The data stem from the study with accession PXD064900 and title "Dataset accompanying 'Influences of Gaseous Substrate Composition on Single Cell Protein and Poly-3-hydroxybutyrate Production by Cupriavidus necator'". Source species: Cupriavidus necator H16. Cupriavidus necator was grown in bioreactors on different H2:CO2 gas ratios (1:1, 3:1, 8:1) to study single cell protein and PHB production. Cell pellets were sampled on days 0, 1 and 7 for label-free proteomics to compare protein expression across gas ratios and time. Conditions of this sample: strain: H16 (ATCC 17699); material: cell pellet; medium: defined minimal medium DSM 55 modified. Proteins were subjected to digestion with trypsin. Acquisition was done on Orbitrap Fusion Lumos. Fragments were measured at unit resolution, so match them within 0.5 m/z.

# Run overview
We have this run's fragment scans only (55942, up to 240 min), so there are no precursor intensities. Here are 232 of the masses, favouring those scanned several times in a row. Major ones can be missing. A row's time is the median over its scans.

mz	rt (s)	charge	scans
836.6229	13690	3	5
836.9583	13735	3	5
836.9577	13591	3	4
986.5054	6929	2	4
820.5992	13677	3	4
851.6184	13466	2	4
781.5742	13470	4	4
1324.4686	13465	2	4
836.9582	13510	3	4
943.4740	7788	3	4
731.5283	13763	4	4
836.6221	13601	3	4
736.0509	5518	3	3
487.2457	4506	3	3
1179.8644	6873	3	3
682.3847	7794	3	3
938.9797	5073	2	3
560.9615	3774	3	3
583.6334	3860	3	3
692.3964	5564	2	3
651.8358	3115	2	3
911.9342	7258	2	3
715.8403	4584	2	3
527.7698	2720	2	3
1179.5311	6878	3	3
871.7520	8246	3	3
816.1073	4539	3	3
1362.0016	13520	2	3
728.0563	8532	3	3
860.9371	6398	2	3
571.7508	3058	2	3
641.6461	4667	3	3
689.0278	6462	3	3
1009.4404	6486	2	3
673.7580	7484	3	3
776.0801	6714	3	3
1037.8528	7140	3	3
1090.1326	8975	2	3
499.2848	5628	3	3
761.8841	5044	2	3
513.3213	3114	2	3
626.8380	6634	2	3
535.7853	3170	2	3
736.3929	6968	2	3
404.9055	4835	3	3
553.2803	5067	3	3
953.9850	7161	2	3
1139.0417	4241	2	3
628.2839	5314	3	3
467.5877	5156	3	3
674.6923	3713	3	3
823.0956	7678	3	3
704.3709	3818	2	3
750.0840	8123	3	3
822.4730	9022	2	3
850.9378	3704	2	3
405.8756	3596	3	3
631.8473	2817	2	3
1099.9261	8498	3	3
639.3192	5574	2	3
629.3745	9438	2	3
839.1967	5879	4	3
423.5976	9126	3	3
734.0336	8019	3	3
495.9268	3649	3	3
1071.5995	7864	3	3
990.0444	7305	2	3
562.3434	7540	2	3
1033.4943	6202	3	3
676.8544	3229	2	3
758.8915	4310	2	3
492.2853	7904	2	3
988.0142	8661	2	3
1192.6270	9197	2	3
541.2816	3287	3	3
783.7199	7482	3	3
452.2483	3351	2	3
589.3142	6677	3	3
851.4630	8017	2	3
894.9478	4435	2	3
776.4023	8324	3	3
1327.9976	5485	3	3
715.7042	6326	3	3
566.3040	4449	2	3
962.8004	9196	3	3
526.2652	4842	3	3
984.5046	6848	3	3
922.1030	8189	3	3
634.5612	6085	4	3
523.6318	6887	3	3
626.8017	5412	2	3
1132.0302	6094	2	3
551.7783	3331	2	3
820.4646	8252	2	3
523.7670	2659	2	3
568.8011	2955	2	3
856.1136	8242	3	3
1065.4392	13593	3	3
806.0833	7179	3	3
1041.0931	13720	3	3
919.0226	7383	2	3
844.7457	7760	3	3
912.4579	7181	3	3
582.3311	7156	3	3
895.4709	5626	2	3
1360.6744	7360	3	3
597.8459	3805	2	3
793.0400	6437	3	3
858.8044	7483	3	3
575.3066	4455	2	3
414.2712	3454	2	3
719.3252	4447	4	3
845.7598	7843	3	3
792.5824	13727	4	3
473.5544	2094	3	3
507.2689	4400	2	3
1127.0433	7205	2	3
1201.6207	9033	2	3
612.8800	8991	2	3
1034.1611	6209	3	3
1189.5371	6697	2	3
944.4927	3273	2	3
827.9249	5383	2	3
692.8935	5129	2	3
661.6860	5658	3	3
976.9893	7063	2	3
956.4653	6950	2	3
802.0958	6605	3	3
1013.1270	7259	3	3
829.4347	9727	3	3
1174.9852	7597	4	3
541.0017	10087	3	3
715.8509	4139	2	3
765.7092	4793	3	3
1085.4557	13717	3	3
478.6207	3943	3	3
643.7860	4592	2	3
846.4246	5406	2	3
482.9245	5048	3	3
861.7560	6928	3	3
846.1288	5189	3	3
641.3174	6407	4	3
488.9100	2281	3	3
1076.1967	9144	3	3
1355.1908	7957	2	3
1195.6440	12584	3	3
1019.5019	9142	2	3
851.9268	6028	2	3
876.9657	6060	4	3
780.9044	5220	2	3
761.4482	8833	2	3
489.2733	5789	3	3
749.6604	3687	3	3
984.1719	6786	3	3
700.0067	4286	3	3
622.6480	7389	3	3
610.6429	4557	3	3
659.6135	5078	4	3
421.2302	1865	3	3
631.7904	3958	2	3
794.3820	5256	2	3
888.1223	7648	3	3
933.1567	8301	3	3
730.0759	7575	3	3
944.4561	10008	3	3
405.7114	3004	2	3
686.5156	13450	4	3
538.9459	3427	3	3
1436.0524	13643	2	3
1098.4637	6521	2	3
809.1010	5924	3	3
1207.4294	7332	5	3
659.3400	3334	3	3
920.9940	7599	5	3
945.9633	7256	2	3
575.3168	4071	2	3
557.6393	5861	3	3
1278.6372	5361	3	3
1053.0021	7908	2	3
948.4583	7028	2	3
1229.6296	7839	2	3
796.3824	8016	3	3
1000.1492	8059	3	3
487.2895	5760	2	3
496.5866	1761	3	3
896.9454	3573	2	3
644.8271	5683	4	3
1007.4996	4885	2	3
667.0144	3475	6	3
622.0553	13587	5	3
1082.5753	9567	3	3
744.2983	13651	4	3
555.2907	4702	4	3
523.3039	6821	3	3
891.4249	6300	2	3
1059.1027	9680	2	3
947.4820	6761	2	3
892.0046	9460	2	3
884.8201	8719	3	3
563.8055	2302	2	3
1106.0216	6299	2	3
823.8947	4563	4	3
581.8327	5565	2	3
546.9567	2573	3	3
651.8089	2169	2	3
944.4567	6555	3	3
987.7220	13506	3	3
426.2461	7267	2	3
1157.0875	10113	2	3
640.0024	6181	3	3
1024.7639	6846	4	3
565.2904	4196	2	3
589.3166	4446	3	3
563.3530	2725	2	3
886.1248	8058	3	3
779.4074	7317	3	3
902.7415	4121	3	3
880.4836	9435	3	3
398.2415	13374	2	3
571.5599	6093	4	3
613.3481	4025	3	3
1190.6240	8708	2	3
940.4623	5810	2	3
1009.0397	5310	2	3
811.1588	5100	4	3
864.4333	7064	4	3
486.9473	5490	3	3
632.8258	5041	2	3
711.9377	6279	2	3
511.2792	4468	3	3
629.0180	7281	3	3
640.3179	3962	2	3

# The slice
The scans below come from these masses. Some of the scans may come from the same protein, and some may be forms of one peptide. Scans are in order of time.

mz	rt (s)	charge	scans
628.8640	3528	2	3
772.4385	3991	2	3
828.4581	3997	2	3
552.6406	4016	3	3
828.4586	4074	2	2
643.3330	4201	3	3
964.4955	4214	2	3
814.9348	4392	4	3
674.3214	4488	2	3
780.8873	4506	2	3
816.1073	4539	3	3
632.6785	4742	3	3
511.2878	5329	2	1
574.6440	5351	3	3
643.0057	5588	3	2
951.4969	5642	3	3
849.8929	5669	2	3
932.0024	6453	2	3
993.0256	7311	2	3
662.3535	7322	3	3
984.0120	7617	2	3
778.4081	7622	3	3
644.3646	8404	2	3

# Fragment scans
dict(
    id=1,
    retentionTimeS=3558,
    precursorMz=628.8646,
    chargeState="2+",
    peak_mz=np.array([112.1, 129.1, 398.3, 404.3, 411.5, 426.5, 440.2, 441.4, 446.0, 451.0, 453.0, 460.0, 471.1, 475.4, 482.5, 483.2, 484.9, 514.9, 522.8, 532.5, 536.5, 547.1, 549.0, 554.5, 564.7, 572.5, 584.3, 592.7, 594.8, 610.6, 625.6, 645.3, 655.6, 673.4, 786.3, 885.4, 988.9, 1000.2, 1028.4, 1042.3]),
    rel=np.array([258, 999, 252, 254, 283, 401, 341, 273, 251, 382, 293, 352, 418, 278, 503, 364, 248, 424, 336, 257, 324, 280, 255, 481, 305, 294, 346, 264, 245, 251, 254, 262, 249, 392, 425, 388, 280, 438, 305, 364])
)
Candidate: GGEKVIVEGLQK (uncertain, 55%)
From: Acriflavin resistance protein A (H16_A3729, Q0K5D6), if the peptide is right
Peak annotations:
129.1: y1-H2O
786.3: y7
471.1: b5
673.4: y6
885.4: y8
584.3: b6
453.0: b5-H2O

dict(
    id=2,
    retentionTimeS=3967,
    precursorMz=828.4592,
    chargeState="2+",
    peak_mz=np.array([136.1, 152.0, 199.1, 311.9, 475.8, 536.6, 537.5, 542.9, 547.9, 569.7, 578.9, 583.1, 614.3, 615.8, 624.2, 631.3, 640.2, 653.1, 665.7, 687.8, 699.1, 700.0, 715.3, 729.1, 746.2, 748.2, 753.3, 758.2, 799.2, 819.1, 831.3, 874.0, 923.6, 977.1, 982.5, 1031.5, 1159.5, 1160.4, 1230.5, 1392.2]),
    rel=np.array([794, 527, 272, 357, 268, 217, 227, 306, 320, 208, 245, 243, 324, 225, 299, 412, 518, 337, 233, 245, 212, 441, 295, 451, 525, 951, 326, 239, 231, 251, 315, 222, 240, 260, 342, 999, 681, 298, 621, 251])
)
Candidate: IIAQAKAEAEQQVTR (probable, 90%)
From: ATP synthase subunit b (atpF, Q0K5M3)
Peak annotations:
1031.5: y9
1159.5: y10
1230.5: y11
631.3: y5
831.3: y7
1160.4: y10 isotope
715.3: y13++
199.1: a2
819.1: p-H2O++
615.8: y11++

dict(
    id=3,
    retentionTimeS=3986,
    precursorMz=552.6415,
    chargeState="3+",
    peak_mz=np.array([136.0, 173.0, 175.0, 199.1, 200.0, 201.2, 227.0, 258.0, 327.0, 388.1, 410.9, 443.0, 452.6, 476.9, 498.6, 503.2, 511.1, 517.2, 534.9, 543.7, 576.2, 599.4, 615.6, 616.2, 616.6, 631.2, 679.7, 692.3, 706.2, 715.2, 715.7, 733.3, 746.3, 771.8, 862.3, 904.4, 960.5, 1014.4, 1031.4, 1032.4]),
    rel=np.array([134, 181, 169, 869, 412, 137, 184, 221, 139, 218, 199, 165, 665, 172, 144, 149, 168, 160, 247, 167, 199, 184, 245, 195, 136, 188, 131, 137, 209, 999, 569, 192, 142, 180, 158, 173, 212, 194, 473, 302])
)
The same neutral mass as scan 2, in a different charge state and at about the same time. The peaks in common include scan 2's y5, y9, y11++ and y13++.
Candidate: IIAQAKAEAEQQVTR (secure, 99%)
From: ATP synthase subunit b (atpF, Q0K5M3)
Peak annotations:
715.2: y13++
199.1: a2
1031.4: y9
1032.4: y9 isotope
615.6: y11++
258.0: y2-H2O
960.5: y8
410.9: y11+++
631.2: y5
227.0: b2
771.8: y14++
175.0: y1
503.2: y4
679.7: y12++

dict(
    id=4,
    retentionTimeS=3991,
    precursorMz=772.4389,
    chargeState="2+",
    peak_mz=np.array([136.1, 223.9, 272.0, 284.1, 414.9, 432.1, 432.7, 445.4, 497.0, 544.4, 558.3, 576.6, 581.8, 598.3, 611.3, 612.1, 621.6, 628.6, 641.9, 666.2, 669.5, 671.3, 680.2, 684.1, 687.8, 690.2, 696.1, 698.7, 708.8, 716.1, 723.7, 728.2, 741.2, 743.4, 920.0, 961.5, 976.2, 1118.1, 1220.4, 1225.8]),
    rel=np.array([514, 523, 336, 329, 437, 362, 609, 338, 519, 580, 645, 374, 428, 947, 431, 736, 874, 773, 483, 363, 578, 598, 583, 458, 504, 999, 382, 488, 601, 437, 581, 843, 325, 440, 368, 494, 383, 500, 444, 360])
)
Candidate: ALVTEGALVGKGEATK (probable, 90%)
From: Acriflavin resistance protein A (H16_A3729, Q0K5D6)
Peak annotations:
690.2: y7
1225.8: b13
284.1: b3

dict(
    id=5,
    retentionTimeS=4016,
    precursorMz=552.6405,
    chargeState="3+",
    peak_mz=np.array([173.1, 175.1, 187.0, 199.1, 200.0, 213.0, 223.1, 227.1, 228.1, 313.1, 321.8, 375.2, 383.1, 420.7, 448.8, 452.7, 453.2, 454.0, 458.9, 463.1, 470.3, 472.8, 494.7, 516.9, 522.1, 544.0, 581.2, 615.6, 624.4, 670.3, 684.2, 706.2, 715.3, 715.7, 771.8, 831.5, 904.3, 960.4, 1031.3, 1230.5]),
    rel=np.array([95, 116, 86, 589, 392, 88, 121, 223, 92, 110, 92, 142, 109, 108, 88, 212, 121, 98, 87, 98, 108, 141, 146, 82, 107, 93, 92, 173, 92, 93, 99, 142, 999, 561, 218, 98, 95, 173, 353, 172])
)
Same precursor as scan 3. Shared peaks include that scan's b2, y1, y8, y9, y11++, y13++ and y14++.
Candidate: IIAQAKAEAEQQVTR (secure, 99%)
From: ATP synthase subunit b (atpF, Q0K5M3)
Peak annotations:
715.3: y13++
199.1: a2
1031.3: y9
227.1: b2
771.8: y14++
615.6: y11++
960.4: y8
1230.5: y11
375.2: y3
175.1: y1
313.1: b6++
831.5: y7
448.8: b9++

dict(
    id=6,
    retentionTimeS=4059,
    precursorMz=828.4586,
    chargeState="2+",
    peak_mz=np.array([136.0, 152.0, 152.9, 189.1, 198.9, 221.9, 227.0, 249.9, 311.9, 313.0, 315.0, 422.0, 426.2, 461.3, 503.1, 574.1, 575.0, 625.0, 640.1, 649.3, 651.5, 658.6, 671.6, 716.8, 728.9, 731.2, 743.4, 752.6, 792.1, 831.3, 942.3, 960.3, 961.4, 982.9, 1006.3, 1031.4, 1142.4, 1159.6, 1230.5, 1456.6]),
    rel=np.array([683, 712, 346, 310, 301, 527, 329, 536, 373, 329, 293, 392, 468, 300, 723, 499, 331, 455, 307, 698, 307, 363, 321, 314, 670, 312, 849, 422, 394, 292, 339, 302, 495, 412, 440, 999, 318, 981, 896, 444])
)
Same neutral mass as scan 3, at another charge. The peaks in common include that scan's b2, y4, y8 and y9.
Candidate: IIAQAKAEAEQQVTR (secure, 99%)
From: ATP synthase subunit b (atpF, Q0K5M3)
Peak annotations:
1031.4: y9
1159.6: y10
1230.5: y11
503.1: y4
426.2: b4
227.0: b2
960.3: y8
198.9: a2
831.3: y7

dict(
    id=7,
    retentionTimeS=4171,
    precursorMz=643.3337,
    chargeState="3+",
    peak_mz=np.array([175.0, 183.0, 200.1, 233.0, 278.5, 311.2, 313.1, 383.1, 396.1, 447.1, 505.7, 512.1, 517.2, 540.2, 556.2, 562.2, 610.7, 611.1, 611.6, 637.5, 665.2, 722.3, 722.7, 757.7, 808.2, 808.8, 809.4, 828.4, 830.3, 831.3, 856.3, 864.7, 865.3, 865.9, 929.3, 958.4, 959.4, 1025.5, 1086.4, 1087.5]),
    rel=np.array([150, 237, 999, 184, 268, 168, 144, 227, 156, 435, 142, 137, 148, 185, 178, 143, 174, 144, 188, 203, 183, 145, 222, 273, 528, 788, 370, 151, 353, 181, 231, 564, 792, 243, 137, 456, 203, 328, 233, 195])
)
Candidate: AQLTADEIKQNAQAEAAR (secure, 99%)
From: ATP synthase subunit b (atpF, Q0K5M3)
Peak annotations:
200.1: b2
865.3: y16++
808.8: y15++
958.4: y9
830.3: y8
757.7: y14++
183.0: b2-NH3
1086.4: y10
722.7: y13++
637.5: p-H2O+++
959.4: y9 isotope
1087.5: y10 isotope
665.2: y12++
831.3: y8 isotope
396.1: b4-H2O
175.0: y1
517.2: y5
313.1: b3
505.7: y14+++
929.3: y17++

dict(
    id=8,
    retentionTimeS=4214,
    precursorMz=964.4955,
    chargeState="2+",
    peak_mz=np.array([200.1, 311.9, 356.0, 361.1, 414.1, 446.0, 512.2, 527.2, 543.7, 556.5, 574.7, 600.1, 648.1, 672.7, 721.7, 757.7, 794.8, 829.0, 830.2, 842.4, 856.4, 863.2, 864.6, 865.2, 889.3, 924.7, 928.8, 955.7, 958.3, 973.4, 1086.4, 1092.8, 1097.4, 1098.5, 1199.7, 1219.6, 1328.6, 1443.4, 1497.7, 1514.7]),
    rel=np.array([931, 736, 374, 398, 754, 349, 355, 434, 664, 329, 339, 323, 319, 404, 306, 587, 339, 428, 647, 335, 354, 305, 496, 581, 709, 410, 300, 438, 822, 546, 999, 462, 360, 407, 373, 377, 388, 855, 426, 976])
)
The same neutral mass as scan 7, at another charge. The peaks in common include that scan's b2, y8, y9, y10 and y16++.
Candidate: AQLTADEIKQNAQAEAAR (secure, 99%)
From: ATP synthase subunit b (atpF, Q0K5M3)
Peak annotations:
1086.4: y10
1514.7: y14
200.1: b2
1443.4: y13
958.3: y9
414.1: b4
543.7: y10++
830.2: y8
865.2: y16++
955.7: p-H2O++
1098.5: b10
1328.6: y12
1199.7: y11
446.0: y4
842.4: b8
600.1: b6 or y11++
928.8: y17++

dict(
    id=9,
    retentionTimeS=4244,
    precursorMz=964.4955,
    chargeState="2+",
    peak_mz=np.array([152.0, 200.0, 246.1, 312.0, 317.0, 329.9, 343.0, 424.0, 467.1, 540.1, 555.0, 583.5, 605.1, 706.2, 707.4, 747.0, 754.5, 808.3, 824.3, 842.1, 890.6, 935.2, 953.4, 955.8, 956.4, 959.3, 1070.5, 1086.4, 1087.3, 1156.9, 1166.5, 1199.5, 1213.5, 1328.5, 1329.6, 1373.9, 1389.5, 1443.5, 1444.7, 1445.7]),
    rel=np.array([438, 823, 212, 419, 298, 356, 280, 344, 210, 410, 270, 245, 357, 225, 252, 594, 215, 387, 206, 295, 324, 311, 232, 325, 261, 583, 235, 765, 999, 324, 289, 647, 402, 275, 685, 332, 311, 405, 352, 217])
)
The same precursor as scan 8. The peaks in common include that scan's b2, y10, y11, y12 and y13.
Candidate: AQLTADEIKQNAQAEAAR (secure, 99%)
From: ATP synthase subunit b (atpF, Q0K5M3)
Peak annotations:
200.0: b2
1086.4: y10
1199.5: y11
1443.5: y13
808.3: y15++
1444.7: y13 isotope
317.0: y3
842.1: b8 or b16++
1328.5: y12
956.4: p-NH3++
953.4: b9-NH3
706.2: b13++
246.1: y2
467.1: b5-H2O
824.3: b8-H2O

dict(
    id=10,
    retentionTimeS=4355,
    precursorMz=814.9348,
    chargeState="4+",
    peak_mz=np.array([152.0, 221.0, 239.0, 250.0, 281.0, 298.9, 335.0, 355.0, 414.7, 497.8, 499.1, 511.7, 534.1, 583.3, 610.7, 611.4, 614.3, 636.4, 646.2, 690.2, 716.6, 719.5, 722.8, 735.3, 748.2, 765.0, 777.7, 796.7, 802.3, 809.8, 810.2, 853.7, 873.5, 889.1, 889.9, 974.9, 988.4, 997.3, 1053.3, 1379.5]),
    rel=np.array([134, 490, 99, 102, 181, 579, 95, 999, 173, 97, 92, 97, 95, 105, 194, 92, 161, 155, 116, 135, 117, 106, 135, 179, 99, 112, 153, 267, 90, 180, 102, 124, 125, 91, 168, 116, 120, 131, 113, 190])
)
Candidate: AVPFKPAGASAPAAATASAPAAPASAPKAEGPQQAK with an M+1 precursor (probable, 90%)
From: Acriflavin resistance protein A (H16_A3729, Q0K5D6)
Peak annotations:
1379.5: y14
414.7: y8++
690.2: y14++
997.3: b11
974.9: y21++
1053.3: y10
583.3: b13++
250.0: b3-H2O
499.1: b11++
889.1: y19++

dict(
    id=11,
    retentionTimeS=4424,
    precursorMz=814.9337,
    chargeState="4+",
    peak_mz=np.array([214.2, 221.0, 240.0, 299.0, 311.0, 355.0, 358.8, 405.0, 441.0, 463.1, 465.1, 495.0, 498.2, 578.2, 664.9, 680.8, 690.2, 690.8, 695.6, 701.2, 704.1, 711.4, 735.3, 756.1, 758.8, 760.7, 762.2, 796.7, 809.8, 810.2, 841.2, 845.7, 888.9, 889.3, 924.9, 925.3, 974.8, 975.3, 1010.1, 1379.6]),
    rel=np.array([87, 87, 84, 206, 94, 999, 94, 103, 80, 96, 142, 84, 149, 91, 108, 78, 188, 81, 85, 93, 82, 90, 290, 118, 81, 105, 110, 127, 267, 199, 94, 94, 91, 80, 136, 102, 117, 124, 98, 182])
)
Candidate: AVPFKPAGASAPAAATASAPAAPASAPKAEGPQQAK with an M+1 precursor (probable, 90%)
From: Acriflavin resistance protein A (H16_A3729, Q0K5D6)
Peak annotations:
1379.6: y14
924.9: y20++
975.3: y21++
845.7: y18++
888.9: y19++
711.4: b7

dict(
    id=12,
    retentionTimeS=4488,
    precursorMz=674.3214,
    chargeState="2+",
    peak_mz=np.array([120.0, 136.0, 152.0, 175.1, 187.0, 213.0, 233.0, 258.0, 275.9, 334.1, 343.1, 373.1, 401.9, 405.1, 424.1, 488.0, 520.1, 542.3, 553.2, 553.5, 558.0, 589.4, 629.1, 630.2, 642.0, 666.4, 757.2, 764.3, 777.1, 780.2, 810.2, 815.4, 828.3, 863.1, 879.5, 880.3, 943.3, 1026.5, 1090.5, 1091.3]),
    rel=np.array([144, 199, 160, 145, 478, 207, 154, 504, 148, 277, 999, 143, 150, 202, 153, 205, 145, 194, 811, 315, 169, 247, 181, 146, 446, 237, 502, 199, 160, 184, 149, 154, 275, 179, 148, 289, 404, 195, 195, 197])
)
Candidate: DAAFDAGM(ox)PIPAR (secure, 99%)
From: Amino acid aldolase or racemase (H16_B1211, Q0K1X3)
Peak annotations:
343.1: y3
553.2: y5
258.0: b3
757.2: y7
187.0: b2
943.3: y9
828.3: y8
405.1: b4
1090.5: y10
777.1: b8-H2O
175.1: y1
520.1: b5
120.0: F immonium

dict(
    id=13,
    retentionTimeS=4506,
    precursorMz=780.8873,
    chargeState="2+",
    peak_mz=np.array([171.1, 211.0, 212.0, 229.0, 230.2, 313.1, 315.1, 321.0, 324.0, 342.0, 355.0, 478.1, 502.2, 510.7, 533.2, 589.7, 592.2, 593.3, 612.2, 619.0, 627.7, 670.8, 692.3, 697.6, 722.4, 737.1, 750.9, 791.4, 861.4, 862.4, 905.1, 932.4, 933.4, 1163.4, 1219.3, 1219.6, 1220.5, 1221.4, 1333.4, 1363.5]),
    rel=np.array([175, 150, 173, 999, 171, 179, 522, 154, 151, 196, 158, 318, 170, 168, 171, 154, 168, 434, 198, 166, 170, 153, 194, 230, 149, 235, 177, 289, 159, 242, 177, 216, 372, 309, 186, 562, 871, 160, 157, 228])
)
Candidate: NNLGDDAAVVNYPAK (secure, 99%)
From: Lipoprotein (E6A55_11710, A0AAE6DGJ9)
Peak annotations:
229.0: b2
1219.6: y12
315.1: y3
478.1: y4
932.4: y9
612.2: b6-NH3
342.0: b3
212.0: b2-NH3
592.2: y5
861.4: y8
324.0: b3-H2O
211.0: b2-H2O

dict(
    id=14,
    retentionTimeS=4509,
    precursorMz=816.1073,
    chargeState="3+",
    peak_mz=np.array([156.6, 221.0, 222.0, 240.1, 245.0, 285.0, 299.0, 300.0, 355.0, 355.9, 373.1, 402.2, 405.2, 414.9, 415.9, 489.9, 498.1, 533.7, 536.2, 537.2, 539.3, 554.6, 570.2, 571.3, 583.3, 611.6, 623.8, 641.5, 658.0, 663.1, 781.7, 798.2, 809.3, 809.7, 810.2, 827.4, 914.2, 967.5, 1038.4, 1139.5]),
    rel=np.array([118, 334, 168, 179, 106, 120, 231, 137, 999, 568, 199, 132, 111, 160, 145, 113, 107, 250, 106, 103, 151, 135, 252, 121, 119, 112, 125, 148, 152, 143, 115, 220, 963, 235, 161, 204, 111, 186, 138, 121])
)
Candidate: AVPFKPAGASAPAAATASAPAAPASAPK (probable, 90%)
From: Acriflavin resistance protein A (H16_A3729, Q0K5D6)
Peak annotations:
809.3: y9
570.2: y6
967.5: y11
240.1: a3
641.5: y15++ or y7
1038.4: y12
402.2: y4
1139.5: y13
571.3: y6 isotope
583.3: b13++
405.2: y9++

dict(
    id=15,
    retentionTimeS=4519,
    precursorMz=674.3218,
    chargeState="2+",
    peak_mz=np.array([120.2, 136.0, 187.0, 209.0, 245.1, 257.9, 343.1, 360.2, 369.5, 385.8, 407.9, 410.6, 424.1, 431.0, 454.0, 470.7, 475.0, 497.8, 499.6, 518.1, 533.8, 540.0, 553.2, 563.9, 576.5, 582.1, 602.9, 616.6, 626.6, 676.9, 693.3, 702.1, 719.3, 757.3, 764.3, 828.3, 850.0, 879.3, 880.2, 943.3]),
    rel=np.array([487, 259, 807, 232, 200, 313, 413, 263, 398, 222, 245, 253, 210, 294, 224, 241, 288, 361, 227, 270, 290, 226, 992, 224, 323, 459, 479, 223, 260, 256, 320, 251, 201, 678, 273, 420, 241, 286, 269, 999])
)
Same precursor as scan 12. Shared peaks include scan 12's b2, b3, y3, y5, y7, y8 and y9.
Candidate: DAAFDAGM(ox)PIPAR (secure, 99%)
From: Amino acid aldolase or racemase (H16_B1211, Q0K1X3)
Peak annotations:
943.3: y9
553.2: y5
187.0: b2
757.3: y7
120.2: F immonium
828.3: y8
343.1: y3
257.9: b3

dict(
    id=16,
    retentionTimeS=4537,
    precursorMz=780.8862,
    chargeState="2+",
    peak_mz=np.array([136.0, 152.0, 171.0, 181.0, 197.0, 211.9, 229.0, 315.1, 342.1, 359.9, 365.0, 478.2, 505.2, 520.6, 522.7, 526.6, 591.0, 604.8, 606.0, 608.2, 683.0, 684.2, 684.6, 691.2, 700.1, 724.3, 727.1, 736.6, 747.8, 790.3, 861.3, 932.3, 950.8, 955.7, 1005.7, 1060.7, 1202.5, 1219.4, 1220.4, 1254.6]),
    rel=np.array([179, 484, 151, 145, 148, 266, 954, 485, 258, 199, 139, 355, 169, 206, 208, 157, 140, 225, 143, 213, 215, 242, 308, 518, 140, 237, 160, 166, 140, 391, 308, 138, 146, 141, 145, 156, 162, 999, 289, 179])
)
Same precursor as scan 13. The peaks in common include scan 13's b2, b3, y3, y4, y8, y9 and y12.
Candidate: NNLGDDAAVVNYPAK (secure, 99%)
From: Lipoprotein (E6A55_11710, A0AAE6DGJ9)
Peak annotations:
1219.4: y12
229.0: b2
691.2: y6
315.1: y3
790.3: y7
478.2: y4
861.3: y8
1220.4: y12 isotope
211.9: b2-NH3
342.1: b3
724.3: y14++
136.0: Y immonium
1202.5: y12-NH3
700.1: b7
932.3: y9

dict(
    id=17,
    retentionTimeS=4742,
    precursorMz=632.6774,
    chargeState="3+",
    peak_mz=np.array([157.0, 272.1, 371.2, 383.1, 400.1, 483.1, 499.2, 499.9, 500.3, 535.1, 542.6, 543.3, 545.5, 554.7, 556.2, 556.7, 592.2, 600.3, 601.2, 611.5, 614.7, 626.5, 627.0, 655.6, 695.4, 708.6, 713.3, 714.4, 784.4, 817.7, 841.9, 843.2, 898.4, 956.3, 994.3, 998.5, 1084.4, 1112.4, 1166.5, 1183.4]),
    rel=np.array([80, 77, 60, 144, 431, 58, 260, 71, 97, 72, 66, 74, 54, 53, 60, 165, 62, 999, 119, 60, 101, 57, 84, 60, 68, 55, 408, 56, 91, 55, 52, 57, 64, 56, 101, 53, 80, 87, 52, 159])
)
Candidate: VKIEQGVDENALTVPQR (secure, 99%)
From: Acriflavin resistance protein A (H16_A3729, Q0K5D6)
Peak annotations:
600.3: y5
400.1: y3
713.3: y6
499.2: y4
556.7: b10++
1183.4: b11
383.1: y3-NH3
601.2: y5 isotope
784.4: y7
1112.4: b10
627.0: p-H2O+++
157.0: y1-H2O
499.9: b9++
695.4: y6-H2O
898.4: y8
592.2: b11++
714.4: y6 isotope
998.5: b9
1166.5: b11-NH3

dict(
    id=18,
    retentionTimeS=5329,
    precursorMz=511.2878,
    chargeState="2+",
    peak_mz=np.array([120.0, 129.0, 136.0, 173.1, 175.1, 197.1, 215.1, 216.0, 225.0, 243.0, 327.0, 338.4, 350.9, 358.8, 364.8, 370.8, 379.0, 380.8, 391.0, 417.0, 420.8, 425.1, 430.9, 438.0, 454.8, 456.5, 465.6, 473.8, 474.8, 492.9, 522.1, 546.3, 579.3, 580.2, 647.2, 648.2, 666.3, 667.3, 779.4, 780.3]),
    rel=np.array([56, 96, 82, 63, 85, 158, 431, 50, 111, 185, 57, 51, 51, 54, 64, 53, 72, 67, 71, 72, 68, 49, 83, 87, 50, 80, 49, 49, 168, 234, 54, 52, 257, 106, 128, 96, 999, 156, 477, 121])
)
Candidate: ELLSGTFVR (secure, 99%)
From: Acriflavin resistance protein A (H16_A3729, Q0K5D6)
Peak annotations:
666.3: y6
779.4: y7
215.1: a2
579.3: y5
243.0: b2
667.3: y6 isotope
780.3: y7 isotope
225.0: b2-H2O
580.2: y5 isotope
175.1: y1
120.0: F immonium
522.1: y4
425.1: b4-H2O

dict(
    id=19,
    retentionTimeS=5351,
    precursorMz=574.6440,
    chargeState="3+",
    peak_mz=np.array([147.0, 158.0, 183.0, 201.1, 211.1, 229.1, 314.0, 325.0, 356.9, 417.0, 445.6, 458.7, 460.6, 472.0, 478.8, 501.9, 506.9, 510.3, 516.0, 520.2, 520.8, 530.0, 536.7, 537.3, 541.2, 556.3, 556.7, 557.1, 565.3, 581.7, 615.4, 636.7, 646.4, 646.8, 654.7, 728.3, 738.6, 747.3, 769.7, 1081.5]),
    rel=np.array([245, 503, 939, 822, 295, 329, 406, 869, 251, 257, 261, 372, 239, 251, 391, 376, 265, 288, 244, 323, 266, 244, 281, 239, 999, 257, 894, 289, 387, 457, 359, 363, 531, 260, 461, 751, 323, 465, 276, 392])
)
Candidate: EVNAQVHTDLLNQLK (probable, 95%)
From: ATP synthase subunit b (atpF, Q0K5M3)
Peak annotations:
541.2: y9++
325.0: b3-H2O
201.1: a2
728.3: y6
747.3: y13++
654.7: y11++
1081.5: y9
501.9: y4
615.4: y5
229.1: b2
211.1: b2-H2O
147.0: y1
460.6: y12+++

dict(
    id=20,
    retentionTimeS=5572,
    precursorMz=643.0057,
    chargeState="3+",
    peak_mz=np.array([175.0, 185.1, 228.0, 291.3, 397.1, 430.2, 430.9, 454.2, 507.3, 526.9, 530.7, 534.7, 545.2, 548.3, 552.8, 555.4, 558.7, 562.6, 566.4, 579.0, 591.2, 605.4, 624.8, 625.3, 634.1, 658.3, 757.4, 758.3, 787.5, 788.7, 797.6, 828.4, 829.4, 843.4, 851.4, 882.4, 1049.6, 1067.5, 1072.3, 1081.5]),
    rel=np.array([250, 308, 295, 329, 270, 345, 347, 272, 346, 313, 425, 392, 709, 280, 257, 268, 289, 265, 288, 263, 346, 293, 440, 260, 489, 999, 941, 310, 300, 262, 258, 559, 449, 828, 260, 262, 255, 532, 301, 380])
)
Candidate: TGVRDDAQQQAVLDALAR (probable, 90%)
From: Amino acid aldolase or racemase (H16_B1211, Q0K1X3)
Peak annotations:
658.3: y6
757.4: y7
843.4: b8
545.2: y5
828.4: y8
430.2: y4
758.3: y7 isotope
228.0: y2-H2O
397.1: b4-NH3
175.0: y1

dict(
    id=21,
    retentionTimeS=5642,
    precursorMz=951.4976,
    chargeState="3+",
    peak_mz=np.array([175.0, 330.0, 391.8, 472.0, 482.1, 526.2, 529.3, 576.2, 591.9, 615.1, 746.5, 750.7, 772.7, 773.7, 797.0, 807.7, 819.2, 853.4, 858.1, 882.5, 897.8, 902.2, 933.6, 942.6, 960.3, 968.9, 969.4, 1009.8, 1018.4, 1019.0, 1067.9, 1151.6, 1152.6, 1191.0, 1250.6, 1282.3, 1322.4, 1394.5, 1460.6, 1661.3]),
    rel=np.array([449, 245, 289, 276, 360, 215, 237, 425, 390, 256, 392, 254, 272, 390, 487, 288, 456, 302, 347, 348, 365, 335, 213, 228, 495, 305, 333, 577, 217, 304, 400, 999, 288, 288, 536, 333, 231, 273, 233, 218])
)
Candidate: GAQGASVM(ox)VVGTDGNVAAVPVKAPQAIGDR with an M+1 precursor (probable, 85%)
From: Acriflavin resistance protein A (H16_A3729, Q0K5D6)
Peak annotations:
1151.6: y11
1250.6: y12
175.0: y1
576.2: y11++
1067.9: y22++
746.5: y15++
968.9: y20++
1191.0: y24++
1152.6: y11 isotope
472.0: b6
330.0: y3-NH3 or y6++
1018.4: y21++

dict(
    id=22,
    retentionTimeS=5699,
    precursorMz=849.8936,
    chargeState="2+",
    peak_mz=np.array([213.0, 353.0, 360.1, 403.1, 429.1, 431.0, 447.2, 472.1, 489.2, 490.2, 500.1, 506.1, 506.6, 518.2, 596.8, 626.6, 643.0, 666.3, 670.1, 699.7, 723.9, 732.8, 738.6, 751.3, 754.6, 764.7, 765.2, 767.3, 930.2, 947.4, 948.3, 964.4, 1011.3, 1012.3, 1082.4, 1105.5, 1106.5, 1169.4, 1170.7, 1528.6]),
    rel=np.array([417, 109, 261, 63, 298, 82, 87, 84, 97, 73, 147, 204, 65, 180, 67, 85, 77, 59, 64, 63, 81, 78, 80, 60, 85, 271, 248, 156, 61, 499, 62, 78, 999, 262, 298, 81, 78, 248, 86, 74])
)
Candidate: AVPDFSAPM(ox)TGDATFR (probable, 90%)
From: thioredoxin-dependent peroxiredoxin (H16_A2269, Q0K9F5)
Peak annotations:
1011.3: y9
1082.4: y10
764.7: y14++
1012.3: y9 isotope
1169.4: y11
506.1: y9++
767.3: y7
1528.6: y14
670.1: b7-H2O
666.3: y6

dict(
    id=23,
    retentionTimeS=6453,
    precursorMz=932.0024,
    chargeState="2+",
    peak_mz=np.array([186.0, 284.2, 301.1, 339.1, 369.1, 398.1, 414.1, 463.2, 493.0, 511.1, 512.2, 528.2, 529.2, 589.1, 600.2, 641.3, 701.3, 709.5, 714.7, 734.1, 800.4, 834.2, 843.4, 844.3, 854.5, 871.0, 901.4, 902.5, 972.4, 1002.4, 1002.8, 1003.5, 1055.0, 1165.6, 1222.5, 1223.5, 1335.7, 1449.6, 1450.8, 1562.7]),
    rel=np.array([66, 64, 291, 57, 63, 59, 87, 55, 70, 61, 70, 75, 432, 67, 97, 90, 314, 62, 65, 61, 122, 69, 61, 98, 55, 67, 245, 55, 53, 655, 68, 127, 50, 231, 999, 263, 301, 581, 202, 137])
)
Candidate: TAQINLGYTTVTAPISGR (secure, 99%)
From: Acriflavin resistance protein A (H16_A3729, Q0K5D6)
Peak annotations:
1222.5: y12
1002.4: y10
1449.6: y14
529.2: y5
701.3: y7
1335.7: y13
301.1: b3
1223.5: y12 isotope
901.4: y9
1165.6: y11
1562.7: y15
800.4: y8
844.3: b8-NH3
600.2: y6
641.3: b6
414.1: b4
528.2: b5
512.2: y5-NH3
284.2: b3-NH3
843.4: b8-H2O
511.1: b5-NH3
902.5: y9 isotope

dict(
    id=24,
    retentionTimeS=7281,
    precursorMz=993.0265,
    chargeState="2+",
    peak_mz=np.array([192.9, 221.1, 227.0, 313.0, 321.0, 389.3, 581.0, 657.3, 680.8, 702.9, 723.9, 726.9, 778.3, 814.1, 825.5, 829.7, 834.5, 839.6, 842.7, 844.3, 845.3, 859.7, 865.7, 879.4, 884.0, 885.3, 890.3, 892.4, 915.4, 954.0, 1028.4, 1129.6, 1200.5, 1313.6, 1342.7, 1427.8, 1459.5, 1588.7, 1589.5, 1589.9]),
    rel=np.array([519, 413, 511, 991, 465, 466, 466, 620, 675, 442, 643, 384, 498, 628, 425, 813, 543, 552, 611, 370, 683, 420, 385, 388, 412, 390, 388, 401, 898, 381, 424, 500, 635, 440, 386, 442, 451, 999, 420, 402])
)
Candidate: IDPAPYQATLASAQAALQR (secure, 99%)
From: Acriflavin resistance protein A (H16_A3729, Q0K5D6)
Peak annotations:
1588.7: y15
915.4: y9
1200.5: y12
657.3: b6
1129.6: y11
1427.8: b14
1028.4: y10
844.3: y8

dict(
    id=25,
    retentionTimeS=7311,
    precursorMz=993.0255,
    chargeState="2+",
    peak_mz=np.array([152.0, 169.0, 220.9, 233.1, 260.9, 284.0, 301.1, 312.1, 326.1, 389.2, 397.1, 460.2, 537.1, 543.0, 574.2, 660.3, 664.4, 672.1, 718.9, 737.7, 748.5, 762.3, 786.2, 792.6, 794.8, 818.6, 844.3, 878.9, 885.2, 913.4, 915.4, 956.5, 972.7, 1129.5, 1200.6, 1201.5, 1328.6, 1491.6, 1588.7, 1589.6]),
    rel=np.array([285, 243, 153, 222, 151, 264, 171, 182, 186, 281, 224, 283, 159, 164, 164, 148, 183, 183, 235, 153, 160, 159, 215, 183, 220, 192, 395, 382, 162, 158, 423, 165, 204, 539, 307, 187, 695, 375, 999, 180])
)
The same precursor as scan 24. Recurring here: that scan's y8, y9, y11, y12 and y15.
Candidate: IDPAPYQATLASAQAALQR (secure, 99%)
From: Acriflavin resistance protein A (H16_A3729, Q0K5D6)
Peak annotations:
1588.7: y15
1328.6: y13
1129.5: y11
915.4: y9
844.3: y8
878.9: y17++
1491.6: y14
1200.6: y12
397.1: b4
794.8: y15++
1201.5: y12 isotope
326.1: b3
1589.6: y15 isotope

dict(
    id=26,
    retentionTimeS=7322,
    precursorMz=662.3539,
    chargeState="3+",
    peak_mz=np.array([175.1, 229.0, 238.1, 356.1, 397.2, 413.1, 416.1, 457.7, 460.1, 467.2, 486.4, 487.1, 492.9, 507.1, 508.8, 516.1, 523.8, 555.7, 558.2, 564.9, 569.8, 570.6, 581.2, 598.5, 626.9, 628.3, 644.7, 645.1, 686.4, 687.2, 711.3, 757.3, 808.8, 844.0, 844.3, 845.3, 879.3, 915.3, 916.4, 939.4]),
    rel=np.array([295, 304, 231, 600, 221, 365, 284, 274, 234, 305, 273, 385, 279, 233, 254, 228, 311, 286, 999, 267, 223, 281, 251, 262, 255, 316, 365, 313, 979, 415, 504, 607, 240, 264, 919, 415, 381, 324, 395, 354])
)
Same neutral mass as scan 25, at another charge and at about the same time. The peaks in common include that scan's b4, y8, y9 and y17++.
Candidate: IDPAPYQATLASAQAALQR (secure, 99%)
From: Acriflavin resistance protein A (H16_A3729, Q0K5D6)
Peak annotations:
558.2: y5
686.4: y6
844.3: y8
757.3: y7
845.3: y8 isotope
687.2: y6 isotope
487.1: y4
879.3: y17++
915.3: y9
229.0: b2
175.1: y1
416.1: y3
397.2: b4

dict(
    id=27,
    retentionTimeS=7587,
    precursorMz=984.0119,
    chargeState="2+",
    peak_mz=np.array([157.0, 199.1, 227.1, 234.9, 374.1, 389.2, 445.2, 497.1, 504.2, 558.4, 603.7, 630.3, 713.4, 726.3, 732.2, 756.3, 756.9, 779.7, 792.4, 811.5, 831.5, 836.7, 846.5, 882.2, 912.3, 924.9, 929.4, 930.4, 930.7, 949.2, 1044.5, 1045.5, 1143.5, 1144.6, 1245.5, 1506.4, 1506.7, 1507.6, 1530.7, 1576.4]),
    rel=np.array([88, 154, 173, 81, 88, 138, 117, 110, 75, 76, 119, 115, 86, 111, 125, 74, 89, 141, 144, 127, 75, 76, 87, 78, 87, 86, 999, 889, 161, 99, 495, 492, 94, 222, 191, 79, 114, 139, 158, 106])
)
Candidate: LLFSDM(ox)TVDPTTGAITLR (probable, 90%)
From: Acriflavin resistance protein A (H16_A3729, Q0K5D6)
Peak annotations:
929.4: y9
1044.5: y10
227.1: b2
199.1: a2
389.2: y3
630.3: y6
1506.7: y14
1143.5: y11
157.0: y1-H2O
374.1: b3
713.4: y7-H2O

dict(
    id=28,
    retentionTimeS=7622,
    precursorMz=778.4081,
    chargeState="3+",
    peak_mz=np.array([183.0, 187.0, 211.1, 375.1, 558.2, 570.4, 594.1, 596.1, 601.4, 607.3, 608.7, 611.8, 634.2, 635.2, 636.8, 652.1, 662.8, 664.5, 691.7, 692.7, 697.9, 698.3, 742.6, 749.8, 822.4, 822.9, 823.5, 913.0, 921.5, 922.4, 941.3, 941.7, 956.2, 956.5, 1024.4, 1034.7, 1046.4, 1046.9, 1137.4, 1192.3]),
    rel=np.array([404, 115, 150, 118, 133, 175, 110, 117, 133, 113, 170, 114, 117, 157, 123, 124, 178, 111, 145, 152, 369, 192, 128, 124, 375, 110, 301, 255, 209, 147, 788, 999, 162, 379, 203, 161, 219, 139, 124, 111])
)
Candidate: AAVPIGPDDTTGTLHDTLAALGAR (probable, 90%)
From: Methionyl-tRNA formyltransferase (fmt, Q0K5G6)
Peak annotations:
941.7: y19++
913.0: y18++
1046.4: y21++
1024.4: y10
698.3: y21+++
558.2: y6
1137.4: y11
749.8: y15++
822.9: b17-H2O++

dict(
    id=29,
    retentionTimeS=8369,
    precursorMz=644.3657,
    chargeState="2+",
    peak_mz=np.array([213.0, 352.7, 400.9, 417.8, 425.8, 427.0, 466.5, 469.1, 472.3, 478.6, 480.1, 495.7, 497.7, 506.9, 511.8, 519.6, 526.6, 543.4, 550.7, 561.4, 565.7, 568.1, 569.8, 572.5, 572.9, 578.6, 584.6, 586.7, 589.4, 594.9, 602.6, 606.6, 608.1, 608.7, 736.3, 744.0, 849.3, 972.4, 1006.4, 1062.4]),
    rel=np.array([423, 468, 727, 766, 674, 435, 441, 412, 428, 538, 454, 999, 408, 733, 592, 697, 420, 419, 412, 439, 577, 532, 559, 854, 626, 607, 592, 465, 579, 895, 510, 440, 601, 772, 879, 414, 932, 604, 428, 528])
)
Candidate: unidentified

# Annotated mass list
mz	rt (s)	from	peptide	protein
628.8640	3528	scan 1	GGEKVIVEGLQK (uncertain)	Acriflavin resistance protein A (Q0K5D6), if the peptide is right
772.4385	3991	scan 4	ALVTEGALVGKGEATK	Acriflavin resistance protein A (Q0K5D6)
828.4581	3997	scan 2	IIAQAKAEAEQQVTR	atpF
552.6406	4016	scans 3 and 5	IIAQAKAEAEQQVTR	atpF
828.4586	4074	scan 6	IIAQAKAEAEQQVTR	atpF
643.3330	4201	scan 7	AQLTADEIKQNAQAEAAR	atpF
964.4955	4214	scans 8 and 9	AQLTADEIKQNAQAEAAR	atpF
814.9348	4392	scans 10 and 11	AVPFKPAGASAPAAATASAPAAPASAPKAEGPQQAK with an M+1 precursor	Acriflavin resistance protein A (Q0K5D6)
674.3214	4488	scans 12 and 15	DAAFDAGM(ox)PIPAR	Amino acid aldolase or racemase (Q0K1X3)
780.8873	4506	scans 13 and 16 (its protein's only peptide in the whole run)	NNLGDDAAVVNYPAK	Lipoprotein (A0AAE6DGJ9) (rests on one peptide)
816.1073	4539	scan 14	AVPFKPAGASAPAAATASAPAAPASAPK	Acriflavin resistance protein A (Q0K5D6)
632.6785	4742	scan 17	VKIEQGVDENALTVPQR	Acriflavin resistance protein A (Q0K5D6)
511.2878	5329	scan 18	ELLSGTFVR	Acriflavin resistance protein A (Q0K5D6)
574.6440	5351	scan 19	EVNAQVHTDLLNQLK	atpF
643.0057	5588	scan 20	TGVRDDAQQQAVLDALAR	Amino acid aldolase or racemase (Q0K1X3)
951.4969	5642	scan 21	GAQGASVM(ox)VVGTDGNVAAVPVKAPQAIGDR with an M+1 precursor	Acriflavin resistance protein A (Q0K5D6)
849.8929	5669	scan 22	AVPDFSAPM(ox)TGDATFR	thioredoxin-dependent peroxiredoxin (Q0K9F5)
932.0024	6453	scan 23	TAQINLGYTTVTAPISGR	Acriflavin resistance protein A (Q0K5D6)
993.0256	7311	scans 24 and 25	IDPAPYQATLASAQAALQR	Acriflavin resistance protein A (Q0K5D6)
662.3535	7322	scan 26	IDPAPYQATLASAQAALQR	Acriflavin resistance protein A (Q0K5D6)
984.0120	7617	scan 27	LLFSDM(ox)TVDPTTGAITLR	Acriflavin resistance protein A (Q0K5D6)
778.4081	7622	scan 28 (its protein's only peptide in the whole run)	AAVPIGPDDTTGTLHDTLAALGAR	fmt (rests on one peptide)
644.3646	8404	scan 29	not assigned	-

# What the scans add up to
- Scans 2, 3, 5, 6, 7, 8, 9 and 19: 3 peptides of ATP synthase subunit b (atpF, Q0K5M3). These scans cover residues 83-115 and 139-153 of its 156 residues.
- Scans 4, 10, 11, 14, 17, 18, 21, 23, 24, 25, 26 and 27: 9 peptides of Acriflavin resistance protein A (H16_A3729, Q0K5D6). These scans cover residues 97-115, 167-184, 188-203, 261-278, 287-312, 317-346 and 375-410 of its 416 residues. Scan 1 may belong here too.
- Scans 12, 15 and 20: 2 peptides of Amino acid aldolase or racemase (H16_B1211, Q0K1X3). These scans cover residues 178-195 and 334-346 of its 422 residues.